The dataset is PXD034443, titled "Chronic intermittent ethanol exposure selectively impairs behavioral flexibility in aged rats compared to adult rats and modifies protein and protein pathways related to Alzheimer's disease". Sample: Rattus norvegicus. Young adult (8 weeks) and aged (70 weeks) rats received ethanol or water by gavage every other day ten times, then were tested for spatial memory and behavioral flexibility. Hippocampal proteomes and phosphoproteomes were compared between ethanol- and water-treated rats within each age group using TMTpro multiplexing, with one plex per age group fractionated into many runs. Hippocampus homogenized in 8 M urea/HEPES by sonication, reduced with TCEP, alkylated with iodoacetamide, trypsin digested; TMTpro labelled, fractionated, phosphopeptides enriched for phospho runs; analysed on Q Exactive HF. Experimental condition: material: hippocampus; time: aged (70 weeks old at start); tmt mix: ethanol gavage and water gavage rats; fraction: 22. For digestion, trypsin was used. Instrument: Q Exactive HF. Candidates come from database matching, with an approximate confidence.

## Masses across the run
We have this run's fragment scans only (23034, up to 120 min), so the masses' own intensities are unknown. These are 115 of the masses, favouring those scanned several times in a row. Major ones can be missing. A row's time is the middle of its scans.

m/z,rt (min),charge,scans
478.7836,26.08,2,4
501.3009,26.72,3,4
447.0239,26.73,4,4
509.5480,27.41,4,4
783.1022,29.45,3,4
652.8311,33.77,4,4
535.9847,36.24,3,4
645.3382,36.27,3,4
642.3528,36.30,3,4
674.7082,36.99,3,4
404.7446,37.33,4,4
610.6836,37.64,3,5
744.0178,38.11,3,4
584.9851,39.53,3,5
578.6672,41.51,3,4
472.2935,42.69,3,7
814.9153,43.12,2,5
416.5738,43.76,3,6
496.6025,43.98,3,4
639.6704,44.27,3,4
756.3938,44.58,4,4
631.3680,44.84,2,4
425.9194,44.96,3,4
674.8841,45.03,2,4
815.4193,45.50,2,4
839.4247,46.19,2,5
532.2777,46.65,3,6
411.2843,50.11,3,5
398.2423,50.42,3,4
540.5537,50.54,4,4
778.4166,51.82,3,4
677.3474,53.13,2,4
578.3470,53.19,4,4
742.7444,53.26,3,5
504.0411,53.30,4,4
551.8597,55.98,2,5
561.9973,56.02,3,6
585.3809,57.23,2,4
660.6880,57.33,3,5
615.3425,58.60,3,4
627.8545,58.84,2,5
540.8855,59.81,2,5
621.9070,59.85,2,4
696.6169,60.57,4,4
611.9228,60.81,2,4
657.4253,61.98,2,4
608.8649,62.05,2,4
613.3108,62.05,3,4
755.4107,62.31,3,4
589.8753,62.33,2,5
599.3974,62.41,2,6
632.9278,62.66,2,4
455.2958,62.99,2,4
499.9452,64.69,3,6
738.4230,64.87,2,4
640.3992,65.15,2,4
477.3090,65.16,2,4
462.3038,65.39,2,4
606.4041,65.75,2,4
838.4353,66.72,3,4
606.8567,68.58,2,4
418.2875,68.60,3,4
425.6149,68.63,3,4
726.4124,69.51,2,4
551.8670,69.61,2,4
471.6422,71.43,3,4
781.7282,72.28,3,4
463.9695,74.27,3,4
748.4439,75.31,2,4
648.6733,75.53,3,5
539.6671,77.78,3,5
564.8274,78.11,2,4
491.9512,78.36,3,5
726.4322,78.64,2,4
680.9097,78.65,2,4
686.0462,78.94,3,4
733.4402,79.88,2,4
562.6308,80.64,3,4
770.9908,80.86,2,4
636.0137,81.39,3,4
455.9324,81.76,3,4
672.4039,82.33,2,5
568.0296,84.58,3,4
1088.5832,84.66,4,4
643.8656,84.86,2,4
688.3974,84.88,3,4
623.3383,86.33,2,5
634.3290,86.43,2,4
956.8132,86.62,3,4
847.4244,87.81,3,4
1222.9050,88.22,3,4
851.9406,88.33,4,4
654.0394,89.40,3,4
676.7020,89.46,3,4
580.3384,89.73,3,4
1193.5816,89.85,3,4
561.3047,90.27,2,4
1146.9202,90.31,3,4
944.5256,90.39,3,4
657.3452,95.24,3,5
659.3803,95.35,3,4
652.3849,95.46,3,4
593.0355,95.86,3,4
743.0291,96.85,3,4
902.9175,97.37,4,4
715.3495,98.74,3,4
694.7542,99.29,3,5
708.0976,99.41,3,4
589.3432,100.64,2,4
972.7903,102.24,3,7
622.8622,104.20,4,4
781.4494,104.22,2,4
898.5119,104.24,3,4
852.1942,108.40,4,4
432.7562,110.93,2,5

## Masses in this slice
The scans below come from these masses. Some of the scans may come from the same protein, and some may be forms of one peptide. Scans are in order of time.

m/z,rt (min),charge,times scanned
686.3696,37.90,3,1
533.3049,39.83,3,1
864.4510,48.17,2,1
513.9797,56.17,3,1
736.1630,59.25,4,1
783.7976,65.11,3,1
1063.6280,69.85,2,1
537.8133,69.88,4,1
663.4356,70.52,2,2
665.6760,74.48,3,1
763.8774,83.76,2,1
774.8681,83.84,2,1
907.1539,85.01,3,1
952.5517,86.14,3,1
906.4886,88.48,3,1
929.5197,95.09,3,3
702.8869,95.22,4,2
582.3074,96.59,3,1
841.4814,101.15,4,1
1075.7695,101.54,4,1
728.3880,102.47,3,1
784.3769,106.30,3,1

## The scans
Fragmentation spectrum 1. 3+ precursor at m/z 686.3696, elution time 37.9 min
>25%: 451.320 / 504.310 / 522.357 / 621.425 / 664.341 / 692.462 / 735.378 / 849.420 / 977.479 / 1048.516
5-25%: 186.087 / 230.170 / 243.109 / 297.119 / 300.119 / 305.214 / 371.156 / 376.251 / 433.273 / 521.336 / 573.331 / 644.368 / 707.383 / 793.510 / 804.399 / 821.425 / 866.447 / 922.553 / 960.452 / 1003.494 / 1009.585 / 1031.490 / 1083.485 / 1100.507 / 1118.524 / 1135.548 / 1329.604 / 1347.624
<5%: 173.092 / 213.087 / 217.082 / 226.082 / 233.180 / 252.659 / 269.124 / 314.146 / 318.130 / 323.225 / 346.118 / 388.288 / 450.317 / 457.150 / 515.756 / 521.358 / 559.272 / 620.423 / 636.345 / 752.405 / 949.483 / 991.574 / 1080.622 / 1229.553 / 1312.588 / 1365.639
Putative peptide: (+304.21)-AGAC(+57.02)ANQASETAVAK(+304.21)
P(correct): 0.99
Protein: ATP-citrate synthase (Acly, P16638)
Annotation:
  173.092 internal TA
  186.087 internal AN
  217.082 internal SE
  243.109 internal NQ
  300.119 internal SET-H2O
  305.214 cleaved tag
  314.146 internal ANQ
  318.130 internal SET
  346.118 internal C(+57.02)AN
  376.251 b1
  433.273 b2
  451.320 y1
  504.310 b3
  522.357 y2
  621.425 y3
  636.345 a4
  664.341 b4
  692.462 y4
  707.383 a5
  735.378 b5
  793.510 y5
  804.399 y13-NH3(2+)
  821.425 a6
  849.420 b6
  922.553 y6
  949.483 a7
  960.452 b7-NH3
  977.479 b7
  991.574 y7-H2O
  1009.585 y7
  1031.490 b8-NH3
  1048.516 b8
  1080.622 y8
  1118.524 b9-NH3
  1135.548 b9
  1347.624 b11-H2O
  1365.639 b11

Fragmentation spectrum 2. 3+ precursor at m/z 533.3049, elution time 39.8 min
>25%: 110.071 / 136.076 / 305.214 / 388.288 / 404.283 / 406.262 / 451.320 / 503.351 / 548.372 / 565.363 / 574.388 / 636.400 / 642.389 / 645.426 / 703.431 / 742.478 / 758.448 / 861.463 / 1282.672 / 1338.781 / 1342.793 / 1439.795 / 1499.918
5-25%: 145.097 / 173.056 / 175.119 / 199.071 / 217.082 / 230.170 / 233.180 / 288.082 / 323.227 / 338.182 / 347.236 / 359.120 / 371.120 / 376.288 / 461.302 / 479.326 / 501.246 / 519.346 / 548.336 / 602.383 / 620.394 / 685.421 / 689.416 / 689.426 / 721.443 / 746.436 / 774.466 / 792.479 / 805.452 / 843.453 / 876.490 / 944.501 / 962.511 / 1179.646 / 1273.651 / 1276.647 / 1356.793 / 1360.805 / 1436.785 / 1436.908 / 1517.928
Putative peptide: (+304.21)-VVAN(+0.98)GDTANK(+304.21)
P(correct): 0.99
Protein: Methylthioribose-1-phosphate isomerase (Mri1, Q5HZE4)
Annotation:
  288.082 internal N(+0.98)GD
  305.214 cleaved tag
  359.120 internal AN(+0.98)GD
  376.288 a1
  404.283 b1
  451.320 y1
  503.351 b2
  548.336 y2-NH3
  565.363 y2
  574.388 b3
  636.400 y3
  689.416 b4
  746.436 b5
  843.453 b6-H2O
  861.463 b6
  944.501 b7-H2O
  962.511 b7

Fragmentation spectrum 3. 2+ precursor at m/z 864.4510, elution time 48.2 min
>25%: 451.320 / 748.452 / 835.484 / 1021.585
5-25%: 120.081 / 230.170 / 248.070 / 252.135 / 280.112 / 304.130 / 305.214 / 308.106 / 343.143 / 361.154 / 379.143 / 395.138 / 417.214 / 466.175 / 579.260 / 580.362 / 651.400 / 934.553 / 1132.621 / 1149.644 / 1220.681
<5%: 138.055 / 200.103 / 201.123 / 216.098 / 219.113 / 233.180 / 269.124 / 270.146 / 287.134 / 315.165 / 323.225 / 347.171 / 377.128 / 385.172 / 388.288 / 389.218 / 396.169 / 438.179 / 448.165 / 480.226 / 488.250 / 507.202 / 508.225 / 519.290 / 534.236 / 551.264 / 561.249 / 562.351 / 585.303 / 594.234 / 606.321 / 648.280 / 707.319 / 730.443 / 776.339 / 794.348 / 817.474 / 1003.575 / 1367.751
Putative peptide: LSC(+57.02)FAQSVSPAEK(+304.21)
P(correct): 0.99
Protein: Fascin (Fscn1, P85845)
Annotation:
  120.081 imm F
  200.103 internal AQ
  201.123 b2
  216.098 internal QS
  219.113 internal FA
  248.070 internal SC(+57.02)
  269.124 internal AQS-H2O
  280.112 internal C(+57.02)F-CO
  287.134 internal AQS
  305.214 cleaved tag
  308.106 internal C(+57.02)F
  315.165 internal QSV
  343.143 b3-H2O
  347.171 internal FAQ
  361.154 b3
  377.128 internal SC(+57.02)F-H2O
  379.143 internal C(+57.02)FA
  385.172 internal SPAE
  395.138 internal SC(+57.02)F
  451.320 y1
  466.175 internal SC(+57.02)FA
  480.226 a4
  507.202 internal C(+57.02)FAQ
  508.225 b4
  551.264 a5
  561.249 b5-H2O
  562.351 y2-H2O
  579.260 b5
  580.362 y2
  651.400 y3
  707.319 b6
  730.443 y4-H2O
  748.452 y4
  776.339 b7-H2O
  794.348 b7
  817.474 y5-H2O
  835.484 y5
  934.553 y6
  1003.575 y7-H2O
  1021.585 y7
  1132.621 y8-NH3
  1149.644 y8
  1220.681 y9
  1367.751 y10

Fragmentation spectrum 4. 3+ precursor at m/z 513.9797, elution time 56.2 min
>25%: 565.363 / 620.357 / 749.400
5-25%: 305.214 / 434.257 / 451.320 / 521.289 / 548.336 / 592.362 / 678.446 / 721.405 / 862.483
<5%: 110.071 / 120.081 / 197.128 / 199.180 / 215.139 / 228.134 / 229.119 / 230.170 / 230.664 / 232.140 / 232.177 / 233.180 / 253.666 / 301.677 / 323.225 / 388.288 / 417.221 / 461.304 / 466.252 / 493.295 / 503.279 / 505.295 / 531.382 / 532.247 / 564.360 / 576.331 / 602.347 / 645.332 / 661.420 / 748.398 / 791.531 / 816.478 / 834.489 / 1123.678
Putative peptide: (+304.21)-ESVEIINK(+304.21)
P(correct): 0.99
Protein: Ornithine aminotransferase, mitochondrial (Oat, P04182)
Annotation:
  228.134 internal IN
  229.119 internal VE
  305.214 cleaved tag
  434.257 b1
  451.320 y1
  493.295 a2
  503.279 b2-H2O
  521.289 b2
  548.336 y2-NH3
  565.363 y2
  592.362 a3
  602.347 b3-H2O
  620.357 b3
  661.420 y3-NH3
  678.446 y3
  721.405 a4
  749.400 b4
  791.531 y4
  834.489 a5
  862.483 b5

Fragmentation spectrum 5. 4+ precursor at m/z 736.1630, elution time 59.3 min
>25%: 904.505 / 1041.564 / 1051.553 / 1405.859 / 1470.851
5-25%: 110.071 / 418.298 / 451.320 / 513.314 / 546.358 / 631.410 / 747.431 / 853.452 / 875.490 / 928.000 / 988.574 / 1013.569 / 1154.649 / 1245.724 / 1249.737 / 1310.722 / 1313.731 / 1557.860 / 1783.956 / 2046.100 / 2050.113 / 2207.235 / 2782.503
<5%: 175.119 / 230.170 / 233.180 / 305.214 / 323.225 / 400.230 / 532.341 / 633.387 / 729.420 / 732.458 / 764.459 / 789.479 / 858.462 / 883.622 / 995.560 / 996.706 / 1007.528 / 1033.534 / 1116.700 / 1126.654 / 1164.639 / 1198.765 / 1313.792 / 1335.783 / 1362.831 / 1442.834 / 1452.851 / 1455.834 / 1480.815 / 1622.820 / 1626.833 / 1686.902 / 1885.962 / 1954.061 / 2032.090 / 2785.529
Putative peptide: (+304.21)-IQSNQLVAPEDEDSDIK(+304.21)K(+304.21)
P(correct): 0.99
Protein: Ras-specific guanine nucleotide-releasing factor 1 (Rasgrf1, P28818)
Annotation:
  305.214 cleaved tag
  418.298 b1
  451.320 y1
  546.358 b2
  633.387 b3
  729.420 b4-H2O
  747.431 b4
  858.462 b5-NH3
  875.490 b5
  883.622 y2
  928.000 y11(2+)
  988.574 b6
  996.706 y3
  1198.765 y5
  1313.792 y6
  1442.834 y7
  1557.860 y8
  1686.902 y9
  1783.956 y10
  1954.061 y12
  2050.113 y13-NH3
Probably mixed in: (+304.21)-NLVTGDHIPTPQDLPQR (3+), giving y1 175.119, y3 400.230, y4 513.314, b2 532.341, b3 631.410, b4 732.458, b5 789.479, y7 853.452, b6 904.505, b7 1041.564, y9 1051.553, b8 1154.649, y10 1164.639

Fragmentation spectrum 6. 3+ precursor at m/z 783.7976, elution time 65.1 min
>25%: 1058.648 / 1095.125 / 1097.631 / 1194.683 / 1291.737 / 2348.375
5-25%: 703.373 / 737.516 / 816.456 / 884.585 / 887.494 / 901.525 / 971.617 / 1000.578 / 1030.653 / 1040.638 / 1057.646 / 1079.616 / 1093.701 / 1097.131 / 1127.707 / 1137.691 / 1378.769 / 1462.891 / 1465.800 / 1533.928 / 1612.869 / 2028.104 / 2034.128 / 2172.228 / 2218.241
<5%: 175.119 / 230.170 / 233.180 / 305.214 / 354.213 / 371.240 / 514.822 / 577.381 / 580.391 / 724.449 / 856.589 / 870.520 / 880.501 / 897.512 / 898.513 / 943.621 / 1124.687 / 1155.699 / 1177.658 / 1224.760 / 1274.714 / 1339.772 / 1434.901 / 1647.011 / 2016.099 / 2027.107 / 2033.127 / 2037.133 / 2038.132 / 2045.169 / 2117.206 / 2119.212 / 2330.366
Putative peptide: (+304.21)-K(+304.21)FSSPPPLAIGTSSPVR
P(correct): 0.99
Protein: Ras-specific guanine nucleotide-releasing factor 1 (Rasgrf1, P28818)
Annotation:
  175.119 y1
  305.214 cleaved tag
  354.213 y3-NH3
  371.240 y3
  703.373 y7
  737.516 b1
  816.456 y8
  856.589 a2
  884.585 b2
  887.494 y9
  943.621 a3
  971.617 b3
  1000.578 y10
  1030.653 a4
  1040.638 b4-H2O
  1058.648 b4
  1079.616 y11-H2O
  1097.631 y11
  1127.707 a5
  1137.691 b5-H2O
  1155.699 b5
  1177.658 y12-NH3
  1194.683 y12
  1274.714 y13-NH3
  1291.737 y13
  1378.769 y14
  1434.901 a8
  1462.891 b8
  1465.800 y15
  1533.928 b9
  1612.869 y16
  1647.011 b10

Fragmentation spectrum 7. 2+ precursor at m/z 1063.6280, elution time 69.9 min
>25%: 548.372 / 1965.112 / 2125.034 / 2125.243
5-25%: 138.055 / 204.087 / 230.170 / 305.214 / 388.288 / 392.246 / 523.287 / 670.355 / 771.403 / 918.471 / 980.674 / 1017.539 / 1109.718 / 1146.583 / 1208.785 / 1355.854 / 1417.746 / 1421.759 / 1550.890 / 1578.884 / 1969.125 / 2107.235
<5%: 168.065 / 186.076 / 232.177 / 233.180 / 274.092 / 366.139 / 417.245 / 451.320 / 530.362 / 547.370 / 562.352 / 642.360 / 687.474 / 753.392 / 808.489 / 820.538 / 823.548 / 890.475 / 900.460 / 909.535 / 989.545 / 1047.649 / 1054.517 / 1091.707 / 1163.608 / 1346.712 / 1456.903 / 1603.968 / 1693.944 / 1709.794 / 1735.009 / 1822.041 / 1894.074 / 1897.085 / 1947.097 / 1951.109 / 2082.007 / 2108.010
Putative peptide: (+304.21)-SMFTFVEK(+304.21)PK(+304.21)
P(correct): 0.99
Protein: Synaptopodin (Synpo, Q9Z327)
Annotation:
  305.214 cleaved tag
  392.246 b1
  451.320 y1
  523.287 b2
  530.362 y2-H2O
  548.372 y2
  642.360 a3
  670.355 b3
  753.392 b4-H2O
  771.403 b4
  808.489 internal FVEK(+304.21)
  890.475 a5
  900.460 b5-H2O
  918.471 b5
  980.674 y3
  989.545 a6
  1017.539 b6
  1091.707 y4-H2O
  1109.718 y4
  1146.583 b7
  1208.785 y5
  1355.854 y6
  1456.903 y7
  1550.890 a8
  1578.884 b8
  1603.968 y8
  1735.009 y9

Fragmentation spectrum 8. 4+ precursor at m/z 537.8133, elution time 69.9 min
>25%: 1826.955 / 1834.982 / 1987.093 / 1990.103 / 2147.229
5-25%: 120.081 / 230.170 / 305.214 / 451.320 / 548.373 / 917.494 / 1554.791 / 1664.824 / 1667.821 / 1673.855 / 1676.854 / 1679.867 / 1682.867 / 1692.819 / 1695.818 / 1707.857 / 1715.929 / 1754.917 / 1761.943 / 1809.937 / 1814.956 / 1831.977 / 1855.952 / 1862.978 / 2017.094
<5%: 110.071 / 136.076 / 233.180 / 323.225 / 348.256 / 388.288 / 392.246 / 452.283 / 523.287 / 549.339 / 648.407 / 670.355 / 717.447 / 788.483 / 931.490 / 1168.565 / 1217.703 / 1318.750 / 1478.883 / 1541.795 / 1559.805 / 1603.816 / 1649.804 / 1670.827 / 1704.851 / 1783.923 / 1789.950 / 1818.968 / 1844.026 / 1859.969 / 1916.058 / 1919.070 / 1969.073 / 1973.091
Putative peptide: (+304.21)-SMFTFVEK(+304.21)PK(+304.21) + a sodium ion in place of a proton (+21.982 Da) (site open)
P(correct): 0.40
Other contenders: something unlisted, 0.60
Protein: Synaptopodin (Synpo, Q9Z327), if the peptide is right
Annotation:
  120.081 imm F
  305.214 cleaved tag
  392.246 b1
  451.320 y1
  523.287 b2
  548.373 y2
  670.355 b3
  1168.565 b7
  1478.883 y7

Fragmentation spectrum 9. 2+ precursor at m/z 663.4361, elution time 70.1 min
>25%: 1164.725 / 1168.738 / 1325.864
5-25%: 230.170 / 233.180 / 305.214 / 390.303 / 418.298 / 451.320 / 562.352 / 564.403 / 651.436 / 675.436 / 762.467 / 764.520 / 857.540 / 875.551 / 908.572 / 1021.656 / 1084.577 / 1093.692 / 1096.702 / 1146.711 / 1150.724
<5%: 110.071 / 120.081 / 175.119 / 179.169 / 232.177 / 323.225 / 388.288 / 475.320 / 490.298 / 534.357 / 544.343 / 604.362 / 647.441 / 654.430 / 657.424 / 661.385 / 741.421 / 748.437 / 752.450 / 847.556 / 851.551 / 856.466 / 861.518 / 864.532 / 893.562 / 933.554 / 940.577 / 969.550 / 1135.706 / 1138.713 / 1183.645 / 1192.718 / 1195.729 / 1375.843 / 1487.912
Putative peptide: (+304.21)-LGSLSLK(+304.21)
P(correct): 0.90
Other contenders: (+304.21)-LGSISLK(+304.21), 0.05
The sequence fits with Ile and with Leu.
Protein: Ras-specific guanine nucleotide-releasing factor 1 (Rasgrf1, P28818) (or a close relative)
Annotation, assuming the first:
  305.214 cleaved tag
  390.303 a1
  418.298 b1
  451.320 y1
  475.320 b2
  534.357 a3
  544.343 b3-H2O
  562.352 b3
  564.403 y2
  647.441 a4
  651.436 y3
  654.430 precursor-H2O(2+)
  657.424 b4-H2O
  675.436 b4
  762.467 b5
  764.520 y4
  847.556 a6
  851.551 y5
  857.540 b6-H2O
  875.551 b6
  908.572 y6
  1325.864 precursor

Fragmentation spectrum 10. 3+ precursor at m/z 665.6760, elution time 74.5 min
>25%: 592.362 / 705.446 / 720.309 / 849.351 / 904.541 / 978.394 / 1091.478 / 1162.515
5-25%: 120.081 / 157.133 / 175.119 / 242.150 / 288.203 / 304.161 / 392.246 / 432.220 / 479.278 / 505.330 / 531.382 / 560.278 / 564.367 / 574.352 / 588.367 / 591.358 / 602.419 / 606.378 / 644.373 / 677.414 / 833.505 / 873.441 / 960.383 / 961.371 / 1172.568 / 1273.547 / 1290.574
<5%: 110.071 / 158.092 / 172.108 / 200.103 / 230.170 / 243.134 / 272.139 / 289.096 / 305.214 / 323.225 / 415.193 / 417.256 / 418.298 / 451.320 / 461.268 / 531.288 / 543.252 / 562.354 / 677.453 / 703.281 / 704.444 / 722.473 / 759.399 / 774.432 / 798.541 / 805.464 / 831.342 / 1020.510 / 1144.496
Putative peptide: (+304.21)-SSLLQAIEEC(+57.02)QQER
P(correct): 0.99
Protein: Tripartite motif-containing protein 46 (Trim46, A0A0G2JXN2)
Annotation:
  158.092 y1-NH3
  172.108 internal QA-CO
  175.119 y1
  200.103 internal QA
  242.150 internal LQ
  243.134 internal IE
  289.096 internal C(+57.02)Q
  304.161 y2
  305.214 cleaved tag
  392.246 b1
  415.193 y3-NH3
  432.220 y3
  461.268 b2-H2O
  479.278 b2
  543.252 y4-NH3
  560.278 y4
  564.367 a3
  574.352 b3-H2O
  592.362 b3
  677.453 a4
  703.281 y5-NH3
  705.446 b4
  720.309 y5
  831.342 y6-H2O
  833.505 b5
  849.351 y6
  904.541 b6
  960.383 y7-H2O
  961.371 y7-NH3
  978.394 y7
  1091.478 y8
  1144.496 y9-H2O
  1162.515 y9
  1273.547 y10-NH3
  1290.574 y10

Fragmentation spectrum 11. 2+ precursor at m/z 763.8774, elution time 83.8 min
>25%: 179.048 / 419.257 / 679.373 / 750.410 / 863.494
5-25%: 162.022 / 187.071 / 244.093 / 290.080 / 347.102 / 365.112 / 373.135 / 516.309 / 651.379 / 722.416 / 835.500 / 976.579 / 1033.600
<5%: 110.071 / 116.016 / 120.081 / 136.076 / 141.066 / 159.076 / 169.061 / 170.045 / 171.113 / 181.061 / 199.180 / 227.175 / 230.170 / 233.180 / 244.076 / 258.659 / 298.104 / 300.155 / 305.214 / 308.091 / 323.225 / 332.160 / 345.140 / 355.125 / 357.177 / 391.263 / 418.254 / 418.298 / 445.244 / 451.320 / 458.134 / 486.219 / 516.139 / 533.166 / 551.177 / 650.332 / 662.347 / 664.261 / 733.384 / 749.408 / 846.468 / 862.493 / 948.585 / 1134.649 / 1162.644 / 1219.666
Putative peptide: (+304.21)-NPYALLGEGEC(+57.02)
P(correct): 0.99
Protein: Guanine nucleotide-binding protein-like 1 (Gnl1, Q6MG06)
Annotation:
  136.076 imm Y
  159.076 internal GE-CO
  169.061 internal GE-H2O
  171.113 internal LG
  179.048 y1
  187.071 internal GE
  199.180 internal LL-CO
  227.175 internal LL
  244.093 internal GEG
  290.080 y2-H2O
  300.155 internal LGE
  305.214 cleaved tag
  308.091 y2
  332.160 internal PYA
  347.102 y3-H2O
  357.177 internal LGEG
  365.112 y3
  373.135 internal GEGE
  391.263 a1
  419.257 b1
  445.244 internal PYAL
  516.309 b2
  533.166 y5-H2O
  551.177 y5
  651.379 a3
  662.347 b3-NH3
  664.261 y6
  679.373 b3
  722.416 a4
  733.384 b4-NH3
  750.410 b4
  835.500 a5
  846.468 b5-NH3
  863.494 b5
  948.585 a6
  976.579 b6
  1033.600 b7
  1134.649 a8
  1162.644 b8
  1219.666 b9

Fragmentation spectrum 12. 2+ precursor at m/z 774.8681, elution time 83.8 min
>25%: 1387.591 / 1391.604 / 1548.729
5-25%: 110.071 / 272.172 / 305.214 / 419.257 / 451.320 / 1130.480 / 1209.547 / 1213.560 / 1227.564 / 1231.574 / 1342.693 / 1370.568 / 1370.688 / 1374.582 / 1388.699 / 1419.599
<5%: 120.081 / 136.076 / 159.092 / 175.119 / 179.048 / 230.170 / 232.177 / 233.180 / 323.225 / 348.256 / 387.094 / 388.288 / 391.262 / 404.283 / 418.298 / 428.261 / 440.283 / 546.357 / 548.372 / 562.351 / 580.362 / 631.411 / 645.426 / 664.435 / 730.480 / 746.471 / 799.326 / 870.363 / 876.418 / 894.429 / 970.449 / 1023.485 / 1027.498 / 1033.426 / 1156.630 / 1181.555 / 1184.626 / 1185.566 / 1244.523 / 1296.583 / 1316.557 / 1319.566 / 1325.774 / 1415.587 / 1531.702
Putative peptide: (+304.21)-NPYALLGEGEC(+57.02), carrying a sodium ion in place of a proton (+21.982 Da) at an undetermined site
P(correct): 0.40
Other contenders: something unlisted, 0.60
Protein: Guanine nucleotide-binding protein-like 1 (Gnl1, Q6MG06), if the peptide is right
Annotation:
  136.076 imm Y
  179.048 y1
  305.214 cleaved tag
  387.094 y3
  391.262 a1
  419.257 b1
  799.326 y7
  870.363 y8
  1033.426 y9
  1130.480 y10
  1342.693 a10
  1370.688 b10
  1548.729 precursor

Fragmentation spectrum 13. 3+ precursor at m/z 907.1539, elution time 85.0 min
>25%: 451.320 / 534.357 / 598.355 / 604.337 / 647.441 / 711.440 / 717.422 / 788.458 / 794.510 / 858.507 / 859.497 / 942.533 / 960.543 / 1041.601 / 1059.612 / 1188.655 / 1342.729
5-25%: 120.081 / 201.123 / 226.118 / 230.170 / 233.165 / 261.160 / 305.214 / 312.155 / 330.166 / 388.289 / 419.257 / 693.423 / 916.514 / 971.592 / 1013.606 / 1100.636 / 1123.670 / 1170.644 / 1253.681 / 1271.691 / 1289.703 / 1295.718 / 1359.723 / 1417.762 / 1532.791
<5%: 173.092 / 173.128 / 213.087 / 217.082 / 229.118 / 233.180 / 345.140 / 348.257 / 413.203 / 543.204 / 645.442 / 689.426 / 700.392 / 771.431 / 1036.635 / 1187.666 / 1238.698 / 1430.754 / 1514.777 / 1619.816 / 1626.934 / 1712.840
Putative peptide: (+304.21)-NGQLAATVETAGDSELFLM(+15.99)K(+304.21)
P(correct): 0.99
Protein: Fascin (Fscn1, P85845)
Annotation:
  120.081 imm F
  173.092 internal AT
  173.128 internal TV-CO
  201.123 internal TV
  217.082 internal SE
  229.118 internal VE
  233.165 internal LF-CO
  261.160 internal LF
  305.214 cleaved tag
  312.155 internal TVE-H2O
  330.166 internal TVE
  345.140 internal TAGD
  419.257 b1
  451.320 y1
  534.357 y2-CH4SO
  598.355 y2
  604.337 b3
  647.441 y3-CH4SO
  689.426 a4
  700.392 b4-NH3
  711.440 y3
  717.422 b4
  771.431 b5-NH3
  788.458 b5
  794.510 y4-CH4SO
  858.507 y4
  859.497 b6
  942.533 b7-H2O
  960.543 b7
  971.592 y5
  1036.635 y6-CH4SO
  1041.601 b8-H2O
  1059.612 b8
  1100.636 y6
  1123.670 y7-CH4SO
  1170.644 b9-H2O
  1187.666 y7
  1188.655 b9
  1238.698 y8-CH4SO
  1271.691 b10-H2O
  1289.703 b10
  1295.718 y9-CH4SO
  1342.729 b11-H2O
  1359.723 y9
  1417.762 b12
  1430.754 y10
  1514.777 b13-H2O
  1532.791 b13
  1619.816 b14

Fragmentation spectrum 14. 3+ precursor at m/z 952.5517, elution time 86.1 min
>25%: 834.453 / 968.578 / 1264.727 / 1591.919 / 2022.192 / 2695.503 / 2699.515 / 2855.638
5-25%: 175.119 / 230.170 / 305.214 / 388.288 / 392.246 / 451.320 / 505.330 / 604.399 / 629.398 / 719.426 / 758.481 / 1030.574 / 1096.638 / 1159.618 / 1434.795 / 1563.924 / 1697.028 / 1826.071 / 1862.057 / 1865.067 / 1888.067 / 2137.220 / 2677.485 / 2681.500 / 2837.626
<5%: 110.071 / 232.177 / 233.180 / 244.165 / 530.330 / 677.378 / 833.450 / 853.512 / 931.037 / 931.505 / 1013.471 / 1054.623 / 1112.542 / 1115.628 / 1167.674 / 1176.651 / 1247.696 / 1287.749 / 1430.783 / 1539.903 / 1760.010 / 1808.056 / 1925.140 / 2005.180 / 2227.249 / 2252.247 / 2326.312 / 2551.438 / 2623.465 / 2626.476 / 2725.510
Putative peptide: (+304.21)-SLVDDPVEK(+304.21)PAQPIEVLLER
P(correct): 0.99
Protein: Vinexin (Sorbs3, A6HTJ5)
Annotation:
  175.119 y1
  305.214 cleaved tag
  392.246 b1
  505.330 b2
  530.330 y4
  604.399 b3
  629.398 y5
  719.426 b4
  834.453 b5
  853.512 y7-H2O
  931.505 b6
  968.578 y8
  1030.574 b7
  1096.638 y9
  1159.618 b8
  1167.674 y10
  1247.696 y11-NH3
  1264.727 y11
  1563.924 a9
  1591.919 b9
  1697.028 y12
  1760.010 b11
  1808.056 y13-H2O
  1826.071 y13
  1888.067 b12
  1925.140 y14
  2005.180 y15-NH3
  2022.192 y15
  2137.220 y16
  2227.249 b15
  2252.247 y17
  2326.312 b16
  2855.638 precursor

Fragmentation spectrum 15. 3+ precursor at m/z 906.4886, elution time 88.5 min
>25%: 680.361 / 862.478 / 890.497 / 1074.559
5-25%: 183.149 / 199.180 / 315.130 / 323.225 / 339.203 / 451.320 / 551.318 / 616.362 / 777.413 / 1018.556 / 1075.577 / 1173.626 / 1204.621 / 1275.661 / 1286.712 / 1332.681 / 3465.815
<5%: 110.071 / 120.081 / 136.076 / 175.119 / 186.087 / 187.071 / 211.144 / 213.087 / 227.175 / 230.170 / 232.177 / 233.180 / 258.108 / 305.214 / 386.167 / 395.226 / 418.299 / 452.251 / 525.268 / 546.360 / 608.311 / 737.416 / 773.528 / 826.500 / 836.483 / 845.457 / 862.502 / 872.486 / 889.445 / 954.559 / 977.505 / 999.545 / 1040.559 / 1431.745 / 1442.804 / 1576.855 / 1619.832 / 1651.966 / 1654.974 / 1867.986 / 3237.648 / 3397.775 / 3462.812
Putative peptide: (+304.21)-M(+15.99)VEPIQGEAGVIVPDPGYLTGVR
P(correct): 0.99
Protein: Ornithine aminotransferase, mitochondrial (Oat, P04182)
Annotation:
  136.076 imm Y
  175.119 y1
  183.149 internal PI-CO
  186.087 internal QG
  187.071 internal GE
  211.144 internal PI
  213.087 internal PD
  258.108 internal GEA
  305.214 cleaved tag
  315.130 internal QGE
  339.203 internal PIQ
  386.167 internal QGEA
  452.251 b1
  525.268 internal PIQGE
  551.318 b2
  616.362 b3-CH4SO
  680.361 b3
  777.413 b4
  826.500 b5-CH4SO
  845.457 y8-NH3
  862.478 y8
  862.502 a5
  872.486 b5-H2O
  890.497 b5
  954.559 b6-CH4SO
  977.505 y9
  1018.556 b6
  1074.559 y10
  1075.577 b7
  1173.626 y11
  1204.621 b8
  1275.661 b9
  1286.712 y12
  1332.681 b10
  1431.745 b11
  1442.804 y14

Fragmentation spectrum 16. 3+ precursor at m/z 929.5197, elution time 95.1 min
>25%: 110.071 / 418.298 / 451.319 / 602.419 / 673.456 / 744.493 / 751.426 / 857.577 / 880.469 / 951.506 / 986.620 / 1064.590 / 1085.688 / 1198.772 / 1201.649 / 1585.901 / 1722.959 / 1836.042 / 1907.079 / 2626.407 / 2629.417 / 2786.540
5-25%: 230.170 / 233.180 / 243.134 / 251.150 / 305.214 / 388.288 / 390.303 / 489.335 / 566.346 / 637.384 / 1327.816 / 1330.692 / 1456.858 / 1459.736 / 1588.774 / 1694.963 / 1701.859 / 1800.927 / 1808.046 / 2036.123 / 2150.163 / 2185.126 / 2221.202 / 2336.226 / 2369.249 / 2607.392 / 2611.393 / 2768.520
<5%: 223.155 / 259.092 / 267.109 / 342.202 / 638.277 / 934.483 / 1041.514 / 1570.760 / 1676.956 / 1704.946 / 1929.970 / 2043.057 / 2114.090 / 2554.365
Putative peptide: (+304.21)-IAIAALEVLEEEHLAENADK(+304.21)
P(correct): 0.99
Protein: Ornithine aminotransferase, mitochondrial (Oat, P04182)
Annotation:
  110.071 imm H
  223.155 internal HL-CO
  243.134 internal LE
  251.150 internal HL
  259.092 internal EE
  267.109 internal EH
  305.214 cleaved tag
  342.202 internal LEV
  390.303 a1
  418.298 b1
  451.319 y1
  489.335 b2
  566.346 y2
  602.419 b3
  637.384 y3
  673.456 b4
  744.493 b5
  751.426 y4
  857.577 b6
  880.469 y5
  934.483 y6-NH3
  951.506 y6
  986.620 b7
  1064.590 y7
  1085.688 b8
  1198.772 b9
  1201.649 y8
  1327.816 b10
  1330.692 y9
  1456.858 b11
  1459.736 y10
  1570.760 y11-H2O
  1585.901 b12
  1588.774 y11
  1694.963 a13
  1701.859 y12
  1704.946 b13-H2O
  1722.959 b13
  1800.927 y13
  1808.046 a14
  1836.042 b14
  1907.079 b15
  1929.970 y14
  2036.123 b16
  2043.057 y15
  2114.090 y16
  2150.163 b17
  2185.126 y17
  2221.202 b18
  2336.226 b19
  2369.249 y19
  2786.540 precursor

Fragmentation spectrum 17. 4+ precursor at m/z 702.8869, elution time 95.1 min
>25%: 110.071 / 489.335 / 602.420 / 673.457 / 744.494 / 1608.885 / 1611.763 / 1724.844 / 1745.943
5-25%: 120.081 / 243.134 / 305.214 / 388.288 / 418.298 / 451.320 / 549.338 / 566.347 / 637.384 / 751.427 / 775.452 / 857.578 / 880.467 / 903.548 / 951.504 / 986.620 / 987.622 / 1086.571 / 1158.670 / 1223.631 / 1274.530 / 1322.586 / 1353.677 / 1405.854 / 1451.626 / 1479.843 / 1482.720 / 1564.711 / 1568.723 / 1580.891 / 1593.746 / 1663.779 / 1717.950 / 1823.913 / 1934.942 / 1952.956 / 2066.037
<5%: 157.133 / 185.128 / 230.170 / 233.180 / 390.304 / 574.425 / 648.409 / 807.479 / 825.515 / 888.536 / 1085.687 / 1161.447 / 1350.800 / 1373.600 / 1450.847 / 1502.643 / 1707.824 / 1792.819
Putative peptide: no peptide assigned

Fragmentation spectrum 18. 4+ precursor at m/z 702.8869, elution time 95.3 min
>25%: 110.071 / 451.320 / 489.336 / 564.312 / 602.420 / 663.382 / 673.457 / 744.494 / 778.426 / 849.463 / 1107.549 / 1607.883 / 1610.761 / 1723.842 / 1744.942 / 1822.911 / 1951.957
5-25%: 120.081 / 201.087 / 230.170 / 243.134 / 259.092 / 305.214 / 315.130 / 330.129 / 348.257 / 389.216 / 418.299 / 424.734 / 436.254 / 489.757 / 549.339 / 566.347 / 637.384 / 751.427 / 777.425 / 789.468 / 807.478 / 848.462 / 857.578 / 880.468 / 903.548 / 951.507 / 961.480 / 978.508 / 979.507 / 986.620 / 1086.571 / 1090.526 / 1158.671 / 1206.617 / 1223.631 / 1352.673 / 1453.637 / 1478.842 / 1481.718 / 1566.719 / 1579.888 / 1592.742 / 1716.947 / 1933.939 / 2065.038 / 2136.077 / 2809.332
Compared with scan 16, this peptide measures about 21.98 Da heavier. Recurring here: that scan's b6, b7, y1, y2, y3, y4, y5 and y6. Moved by the same mass: that scan's b12 to 1607.883, b13 to 1744.942, y9 to 1352.673, y10 to 1481.718, y11 to 1610.761.
Putative peptide: (+304.21)-IAIAALEVLEEEHLAENADK(+304.21) plus a sodium ion in place of a proton (+21.982 Da), site not determined
P(correct): 0.90
Protein: Ornithine aminotransferase, mitochondrial (Oat, P04182)
Annotation:
  110.071 imm H
  201.087 internal AE
  243.134 internal LE
  259.092 internal EE
  305.214 cleaved tag
  315.130 internal AEN
  418.299 b1
  451.320 y1
  489.336 b2
  566.347 y2
  602.420 b3
  637.384 y3
  673.457 b4
  744.494 b5
  751.427 y4
  857.578 b6
  880.468 y5
  951.507 y6
  986.620 b7
  1086.571 b17(2+)
  1352.673 y9
  1481.718 y10
  1579.888 a12
  1592.742 y11-H2O
  1607.883 b12
  1610.761 y11
  1716.947 a13
  1723.842 y12
  1744.942 b13
  1822.911 y13
  1933.939 y14-H2O
  1951.957 y14
  2065.038 y15
  2136.077 y16

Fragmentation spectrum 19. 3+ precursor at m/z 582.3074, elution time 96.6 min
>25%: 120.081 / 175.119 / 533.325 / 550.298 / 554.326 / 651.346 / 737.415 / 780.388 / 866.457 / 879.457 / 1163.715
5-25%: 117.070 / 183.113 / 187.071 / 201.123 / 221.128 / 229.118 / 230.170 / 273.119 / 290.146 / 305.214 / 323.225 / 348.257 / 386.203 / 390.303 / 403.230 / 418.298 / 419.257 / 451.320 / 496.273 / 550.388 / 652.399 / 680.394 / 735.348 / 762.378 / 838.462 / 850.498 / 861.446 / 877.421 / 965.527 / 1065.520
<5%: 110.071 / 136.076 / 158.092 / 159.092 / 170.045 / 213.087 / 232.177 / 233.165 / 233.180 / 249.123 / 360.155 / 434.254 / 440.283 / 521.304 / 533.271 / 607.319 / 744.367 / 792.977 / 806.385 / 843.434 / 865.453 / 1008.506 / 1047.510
Putative peptide: (+304.21)-LDFGEVETFLDR
P(correct): 0.99
Protein: Dual 3',5'-cyclic-AMP and -GMP phosphodiesterase 11A (Pde11a, Q8VID6)
Annotation:
  120.081 imm F
  158.092 y1-NH3
  175.119 y1
  187.071 internal GE
  201.123 internal EV-CO
  221.128 internal TF-CO
  229.118 internal EV
  249.123 internal TF
  273.119 y2-NH3
  290.146 y2
  305.214 cleaved tag
  386.203 y3-NH3
  390.303 a1
  403.230 y3
  418.298 b1
  533.325 b2
  550.298 y4
  651.346 y5
  652.399 a3
  680.394 b3
  737.415 b4
  762.378 y6-H2O
  780.388 y6
  838.462 a5
  861.446 y7-H2O
  866.457 b5
  879.457 y7
  965.527 b6
  1008.506 y8
  1047.510 y9-H2O
  1065.520 y9

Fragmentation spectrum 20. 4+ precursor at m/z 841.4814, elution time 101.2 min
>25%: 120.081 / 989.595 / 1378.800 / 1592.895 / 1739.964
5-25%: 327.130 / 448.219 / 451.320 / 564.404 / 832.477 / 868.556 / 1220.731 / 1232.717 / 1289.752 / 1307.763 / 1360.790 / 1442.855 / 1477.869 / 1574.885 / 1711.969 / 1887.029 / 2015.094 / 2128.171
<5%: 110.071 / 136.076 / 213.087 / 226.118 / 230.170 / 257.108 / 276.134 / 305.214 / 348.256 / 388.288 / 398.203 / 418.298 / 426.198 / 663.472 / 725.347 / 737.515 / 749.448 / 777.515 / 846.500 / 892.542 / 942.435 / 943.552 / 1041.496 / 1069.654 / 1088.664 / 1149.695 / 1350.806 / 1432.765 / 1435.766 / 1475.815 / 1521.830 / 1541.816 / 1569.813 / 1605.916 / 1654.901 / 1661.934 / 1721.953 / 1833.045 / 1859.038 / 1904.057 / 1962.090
Putative peptide: (+304.21)-K(+304.21)MPPSASAVDFFQLFVPDNVLK(+304.21)
P(correct): 0.99
Protein: PiggyBac transposable element derived 5 (Pgbd5, D3ZSZ4)
Annotation:
  120.081 imm F
  213.087 internal PD
  276.134 internal FQ
  305.214 cleaved tag
  327.130 internal PDN
  426.198 internal VPDN
  451.320 y1
  564.404 y2
  663.472 y3
  737.515 b1
  777.515 y4
  868.556 b2
  892.542 y5
  989.595 y6
  1088.664 y7
  1149.695 b5
  1220.731 b6
  1289.752 b7-H2O
  1307.763 b7
  1350.806 a8
  1360.790 b8-H2O
  1378.800 b8
  1477.869 b9
  1574.885 b10-H2O
  1592.895 b10
  1711.969 a11
  1721.953 b11-H2O
  1739.964 b11
  1859.038 a12
  1887.029 b12
  2015.094 b13
  2128.171 b14

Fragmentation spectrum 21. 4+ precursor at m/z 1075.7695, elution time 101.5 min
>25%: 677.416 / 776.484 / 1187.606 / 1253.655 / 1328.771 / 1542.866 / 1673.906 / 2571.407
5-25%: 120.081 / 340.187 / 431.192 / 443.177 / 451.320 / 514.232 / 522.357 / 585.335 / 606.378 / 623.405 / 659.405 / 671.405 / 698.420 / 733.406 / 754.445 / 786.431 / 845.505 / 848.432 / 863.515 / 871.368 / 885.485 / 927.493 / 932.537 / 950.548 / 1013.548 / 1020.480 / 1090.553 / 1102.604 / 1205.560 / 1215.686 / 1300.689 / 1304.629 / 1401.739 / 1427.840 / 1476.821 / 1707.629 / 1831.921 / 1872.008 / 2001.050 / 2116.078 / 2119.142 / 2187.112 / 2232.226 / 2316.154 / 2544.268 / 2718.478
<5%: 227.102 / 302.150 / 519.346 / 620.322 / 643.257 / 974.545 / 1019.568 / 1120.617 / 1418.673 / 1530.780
Putative peptide: (+304.21)-TLSAVSSSTDPTSYDGFGPFM(+15.99)PGFETIPYNDLPALER
P(correct): 0.90
Protein: Ornithine aminotransferase, mitochondrial (Oat, P04182)
Annotation:
  120.081 imm F
  302.150 internal FGP
  431.192 internal PGFE
  519.346 b2
  585.335 y5
  606.378 b3
  659.405 b4-H2O
  677.416 b4
  698.420 y6
  776.484 b5
  845.505 b6-H2O
  863.515 b6
  927.493 y8
  932.537 b7-H2O
  950.548 b7
  1019.568 b8-H2O
  1090.553 y9
  1120.617 b9-H2O
  1187.606 y10
  1253.655 b10
  1300.689 y11
  1401.739 y12
  1530.780 y13
  1831.921 y16

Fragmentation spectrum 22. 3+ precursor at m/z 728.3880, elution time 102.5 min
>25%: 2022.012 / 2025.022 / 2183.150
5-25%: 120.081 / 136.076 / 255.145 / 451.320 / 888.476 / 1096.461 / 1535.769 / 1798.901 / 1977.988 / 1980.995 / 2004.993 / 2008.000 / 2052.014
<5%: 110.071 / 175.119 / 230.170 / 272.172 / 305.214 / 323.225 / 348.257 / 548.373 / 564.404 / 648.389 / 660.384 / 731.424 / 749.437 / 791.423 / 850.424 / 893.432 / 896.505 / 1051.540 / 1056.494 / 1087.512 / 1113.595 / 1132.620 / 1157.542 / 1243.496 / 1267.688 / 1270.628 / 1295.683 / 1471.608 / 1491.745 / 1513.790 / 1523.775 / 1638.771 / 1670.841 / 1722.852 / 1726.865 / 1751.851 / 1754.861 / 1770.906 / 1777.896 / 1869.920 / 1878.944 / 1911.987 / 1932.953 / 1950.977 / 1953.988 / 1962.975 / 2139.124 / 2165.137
Putative peptide: none found

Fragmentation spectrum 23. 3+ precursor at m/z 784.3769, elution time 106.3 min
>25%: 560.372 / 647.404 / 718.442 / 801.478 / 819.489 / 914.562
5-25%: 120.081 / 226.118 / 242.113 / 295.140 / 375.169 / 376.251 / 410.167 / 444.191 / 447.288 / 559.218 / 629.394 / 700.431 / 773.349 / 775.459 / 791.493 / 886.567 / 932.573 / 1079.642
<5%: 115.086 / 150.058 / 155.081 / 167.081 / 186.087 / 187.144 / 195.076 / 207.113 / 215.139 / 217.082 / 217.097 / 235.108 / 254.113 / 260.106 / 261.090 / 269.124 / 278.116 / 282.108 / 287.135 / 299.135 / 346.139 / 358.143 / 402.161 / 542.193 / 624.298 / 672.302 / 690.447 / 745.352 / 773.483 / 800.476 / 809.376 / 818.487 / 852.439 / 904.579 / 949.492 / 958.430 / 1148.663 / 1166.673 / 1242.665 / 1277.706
Putative peptide: (+304.21)-AALSATIFSEGQTLDS(+79.97)PQM
P(correct): 0.98
Protein: Methylthioribose-1-phosphate isomerase (Mri1, Q5HZE4)
Annotation:
  120.081 imm F
  150.058 y1
  186.087 internal GQ
  187.144 internal TI-CO
  207.113 internal FS-CO
  215.139 internal TI
  217.082 internal SE
  217.097 internal FS-H2O
  226.118 internal PQ
  235.108 internal FS
  260.106 y2-H2O
  261.090 y2-NH3
  269.124 internal GQT-H2O
  278.116 y2
  287.135 internal GQT
  358.143 y3-NH3
  375.169 y3
  376.251 b1
  402.161 internal SEGQ
  444.191 y4-H3PO4
  447.288 b2
  559.218 y5-H3PO4
  560.372 b3
  629.394 b4-H2O
  647.404 b4
  672.302 y6-H3PO4
  690.447 a5
  700.431 b5-H2O
  718.442 b5
  773.349 y7-H3PO4
  791.493 a6
  801.478 b6-H2O
  819.489 b6
  904.579 a7
  914.562 b7-H2O
  932.573 b7
  958.430 y9-H3PO4
  1079.642 b8
  1148.663 b9-H2O
  1166.673 b9
  1277.706 b10-H2O

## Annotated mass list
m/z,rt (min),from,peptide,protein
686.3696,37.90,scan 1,(+304.21)-AGAC(+57.02)ANQASETAVAK(+304.21),Acly
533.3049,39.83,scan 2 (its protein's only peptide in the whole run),(+304.21)-VVAN(+0.98)GDTANK(+304.21),Mri1 (rests on one peptide)
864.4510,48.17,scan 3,LSC(+57.02)FAQSVSPAEK(+304.21),Fscn1
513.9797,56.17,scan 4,(+304.21)-ESVEIINK(+304.21),Oat
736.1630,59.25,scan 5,(+304.21)-IQSNQLVAPEDEDSDIK(+304.21)K(+304.21),Rasgrf1
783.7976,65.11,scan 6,(+304.21)-K(+304.21)FSSPPPLAIGTSSPVR,Rasgrf1
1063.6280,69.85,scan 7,(+304.21)-SMFTFVEK(+304.21)PK(+304.21),Synpo
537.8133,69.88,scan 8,(+304.21)-SMFTFVEK(+304.21)PK(+304.21) with a sodium ion in place of a proton (+21.982 Da) (unlocalised) (only a guess),"Synpo, if the peptide is right"
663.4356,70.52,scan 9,(+304.21)-LGSLSLK(+304.21),Rasgrf1 (or a close relative)
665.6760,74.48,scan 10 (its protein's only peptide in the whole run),(+304.21)-SSLLQAIEEC(+57.02)QQER,Trim46 (rests on one peptide)
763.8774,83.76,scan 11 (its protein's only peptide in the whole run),(+304.21)-NPYALLGEGEC(+57.02),Gnl1 (rests on one peptide)
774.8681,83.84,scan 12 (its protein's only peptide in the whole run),(+304.21)-NPYALLGEGEC(+57.02) with a sodium ion in place of a proton (+21.982 Da) (unlocalised) (only a guess),"Gnl1, if the peptide is right (rests on one peptide)"
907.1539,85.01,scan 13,(+304.21)-NGQLAATVETAGDSELFLM(+15.99)K(+304.21),Fscn1
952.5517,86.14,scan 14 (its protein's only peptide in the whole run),(+304.21)-SLVDDPVEK(+304.21)PAQPIEVLLER,Sorbs3 (rests on one peptide)
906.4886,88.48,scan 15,(+304.21)-M(+15.99)VEPIQGEAGVIVPDPGYLTGVR,Oat
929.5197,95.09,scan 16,(+304.21)-IAIAALEVLEEEHLAENADK(+304.21),Oat
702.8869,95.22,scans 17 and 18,(+304.21)-IAIAALEVLEEEHLAENADK(+304.21) with a sodium ion in place of a proton (+21.982 Da); the site is not settled,Oat
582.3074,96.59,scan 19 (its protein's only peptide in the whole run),(+304.21)-LDFGEVETFLDR,Pde11a (rests on one peptide)
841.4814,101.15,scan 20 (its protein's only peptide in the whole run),(+304.21)-K(+304.21)MPPSASAVDFFQLFVPDNVLK(+304.21),Pgbd5 (rests on one peptide)
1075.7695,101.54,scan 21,(+304.21)-TLSAVSSSTDPTSYDGFGPFM(+15.99)PGFETIPYNDLPALER,Oat
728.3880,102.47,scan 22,unlabelled,-
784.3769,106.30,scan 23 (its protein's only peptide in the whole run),(+304.21)-AALSATIFSEGQTLDS(+79.97)PQM,Mri1 (rests on one peptide)

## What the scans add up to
- Scans 2 and 23: 2 peptides of Methylthioribose-1-phosphate isomerase (Mri1, Q5HZE4). These scans cover residues 250-259 and 351-369 of its 369 residues.
- Scans 3 and 13: 2 peptides of Fascin (Fscn1, P85845). These scans cover residues 119-131 and 360-379 of its 493 residues.
- Scans 4, 15, 16, 18 and 21: 4 peptides of Ornithine aminotransferase, mitochondrial (Oat, P04182). These scans cover residues 181-217, 228-250, 332-351 and 427-434 of its 439 residues.
- Scans 5, 6 and 9: 3 peptides of Ras-specific guanine nucleotide-releasing factor 1 (Rasgrf1, P28818). These scans cover residues 188-205, 479-485 and 718-734 of its 1244 residues. 1 of the peptides could also come from a close relative.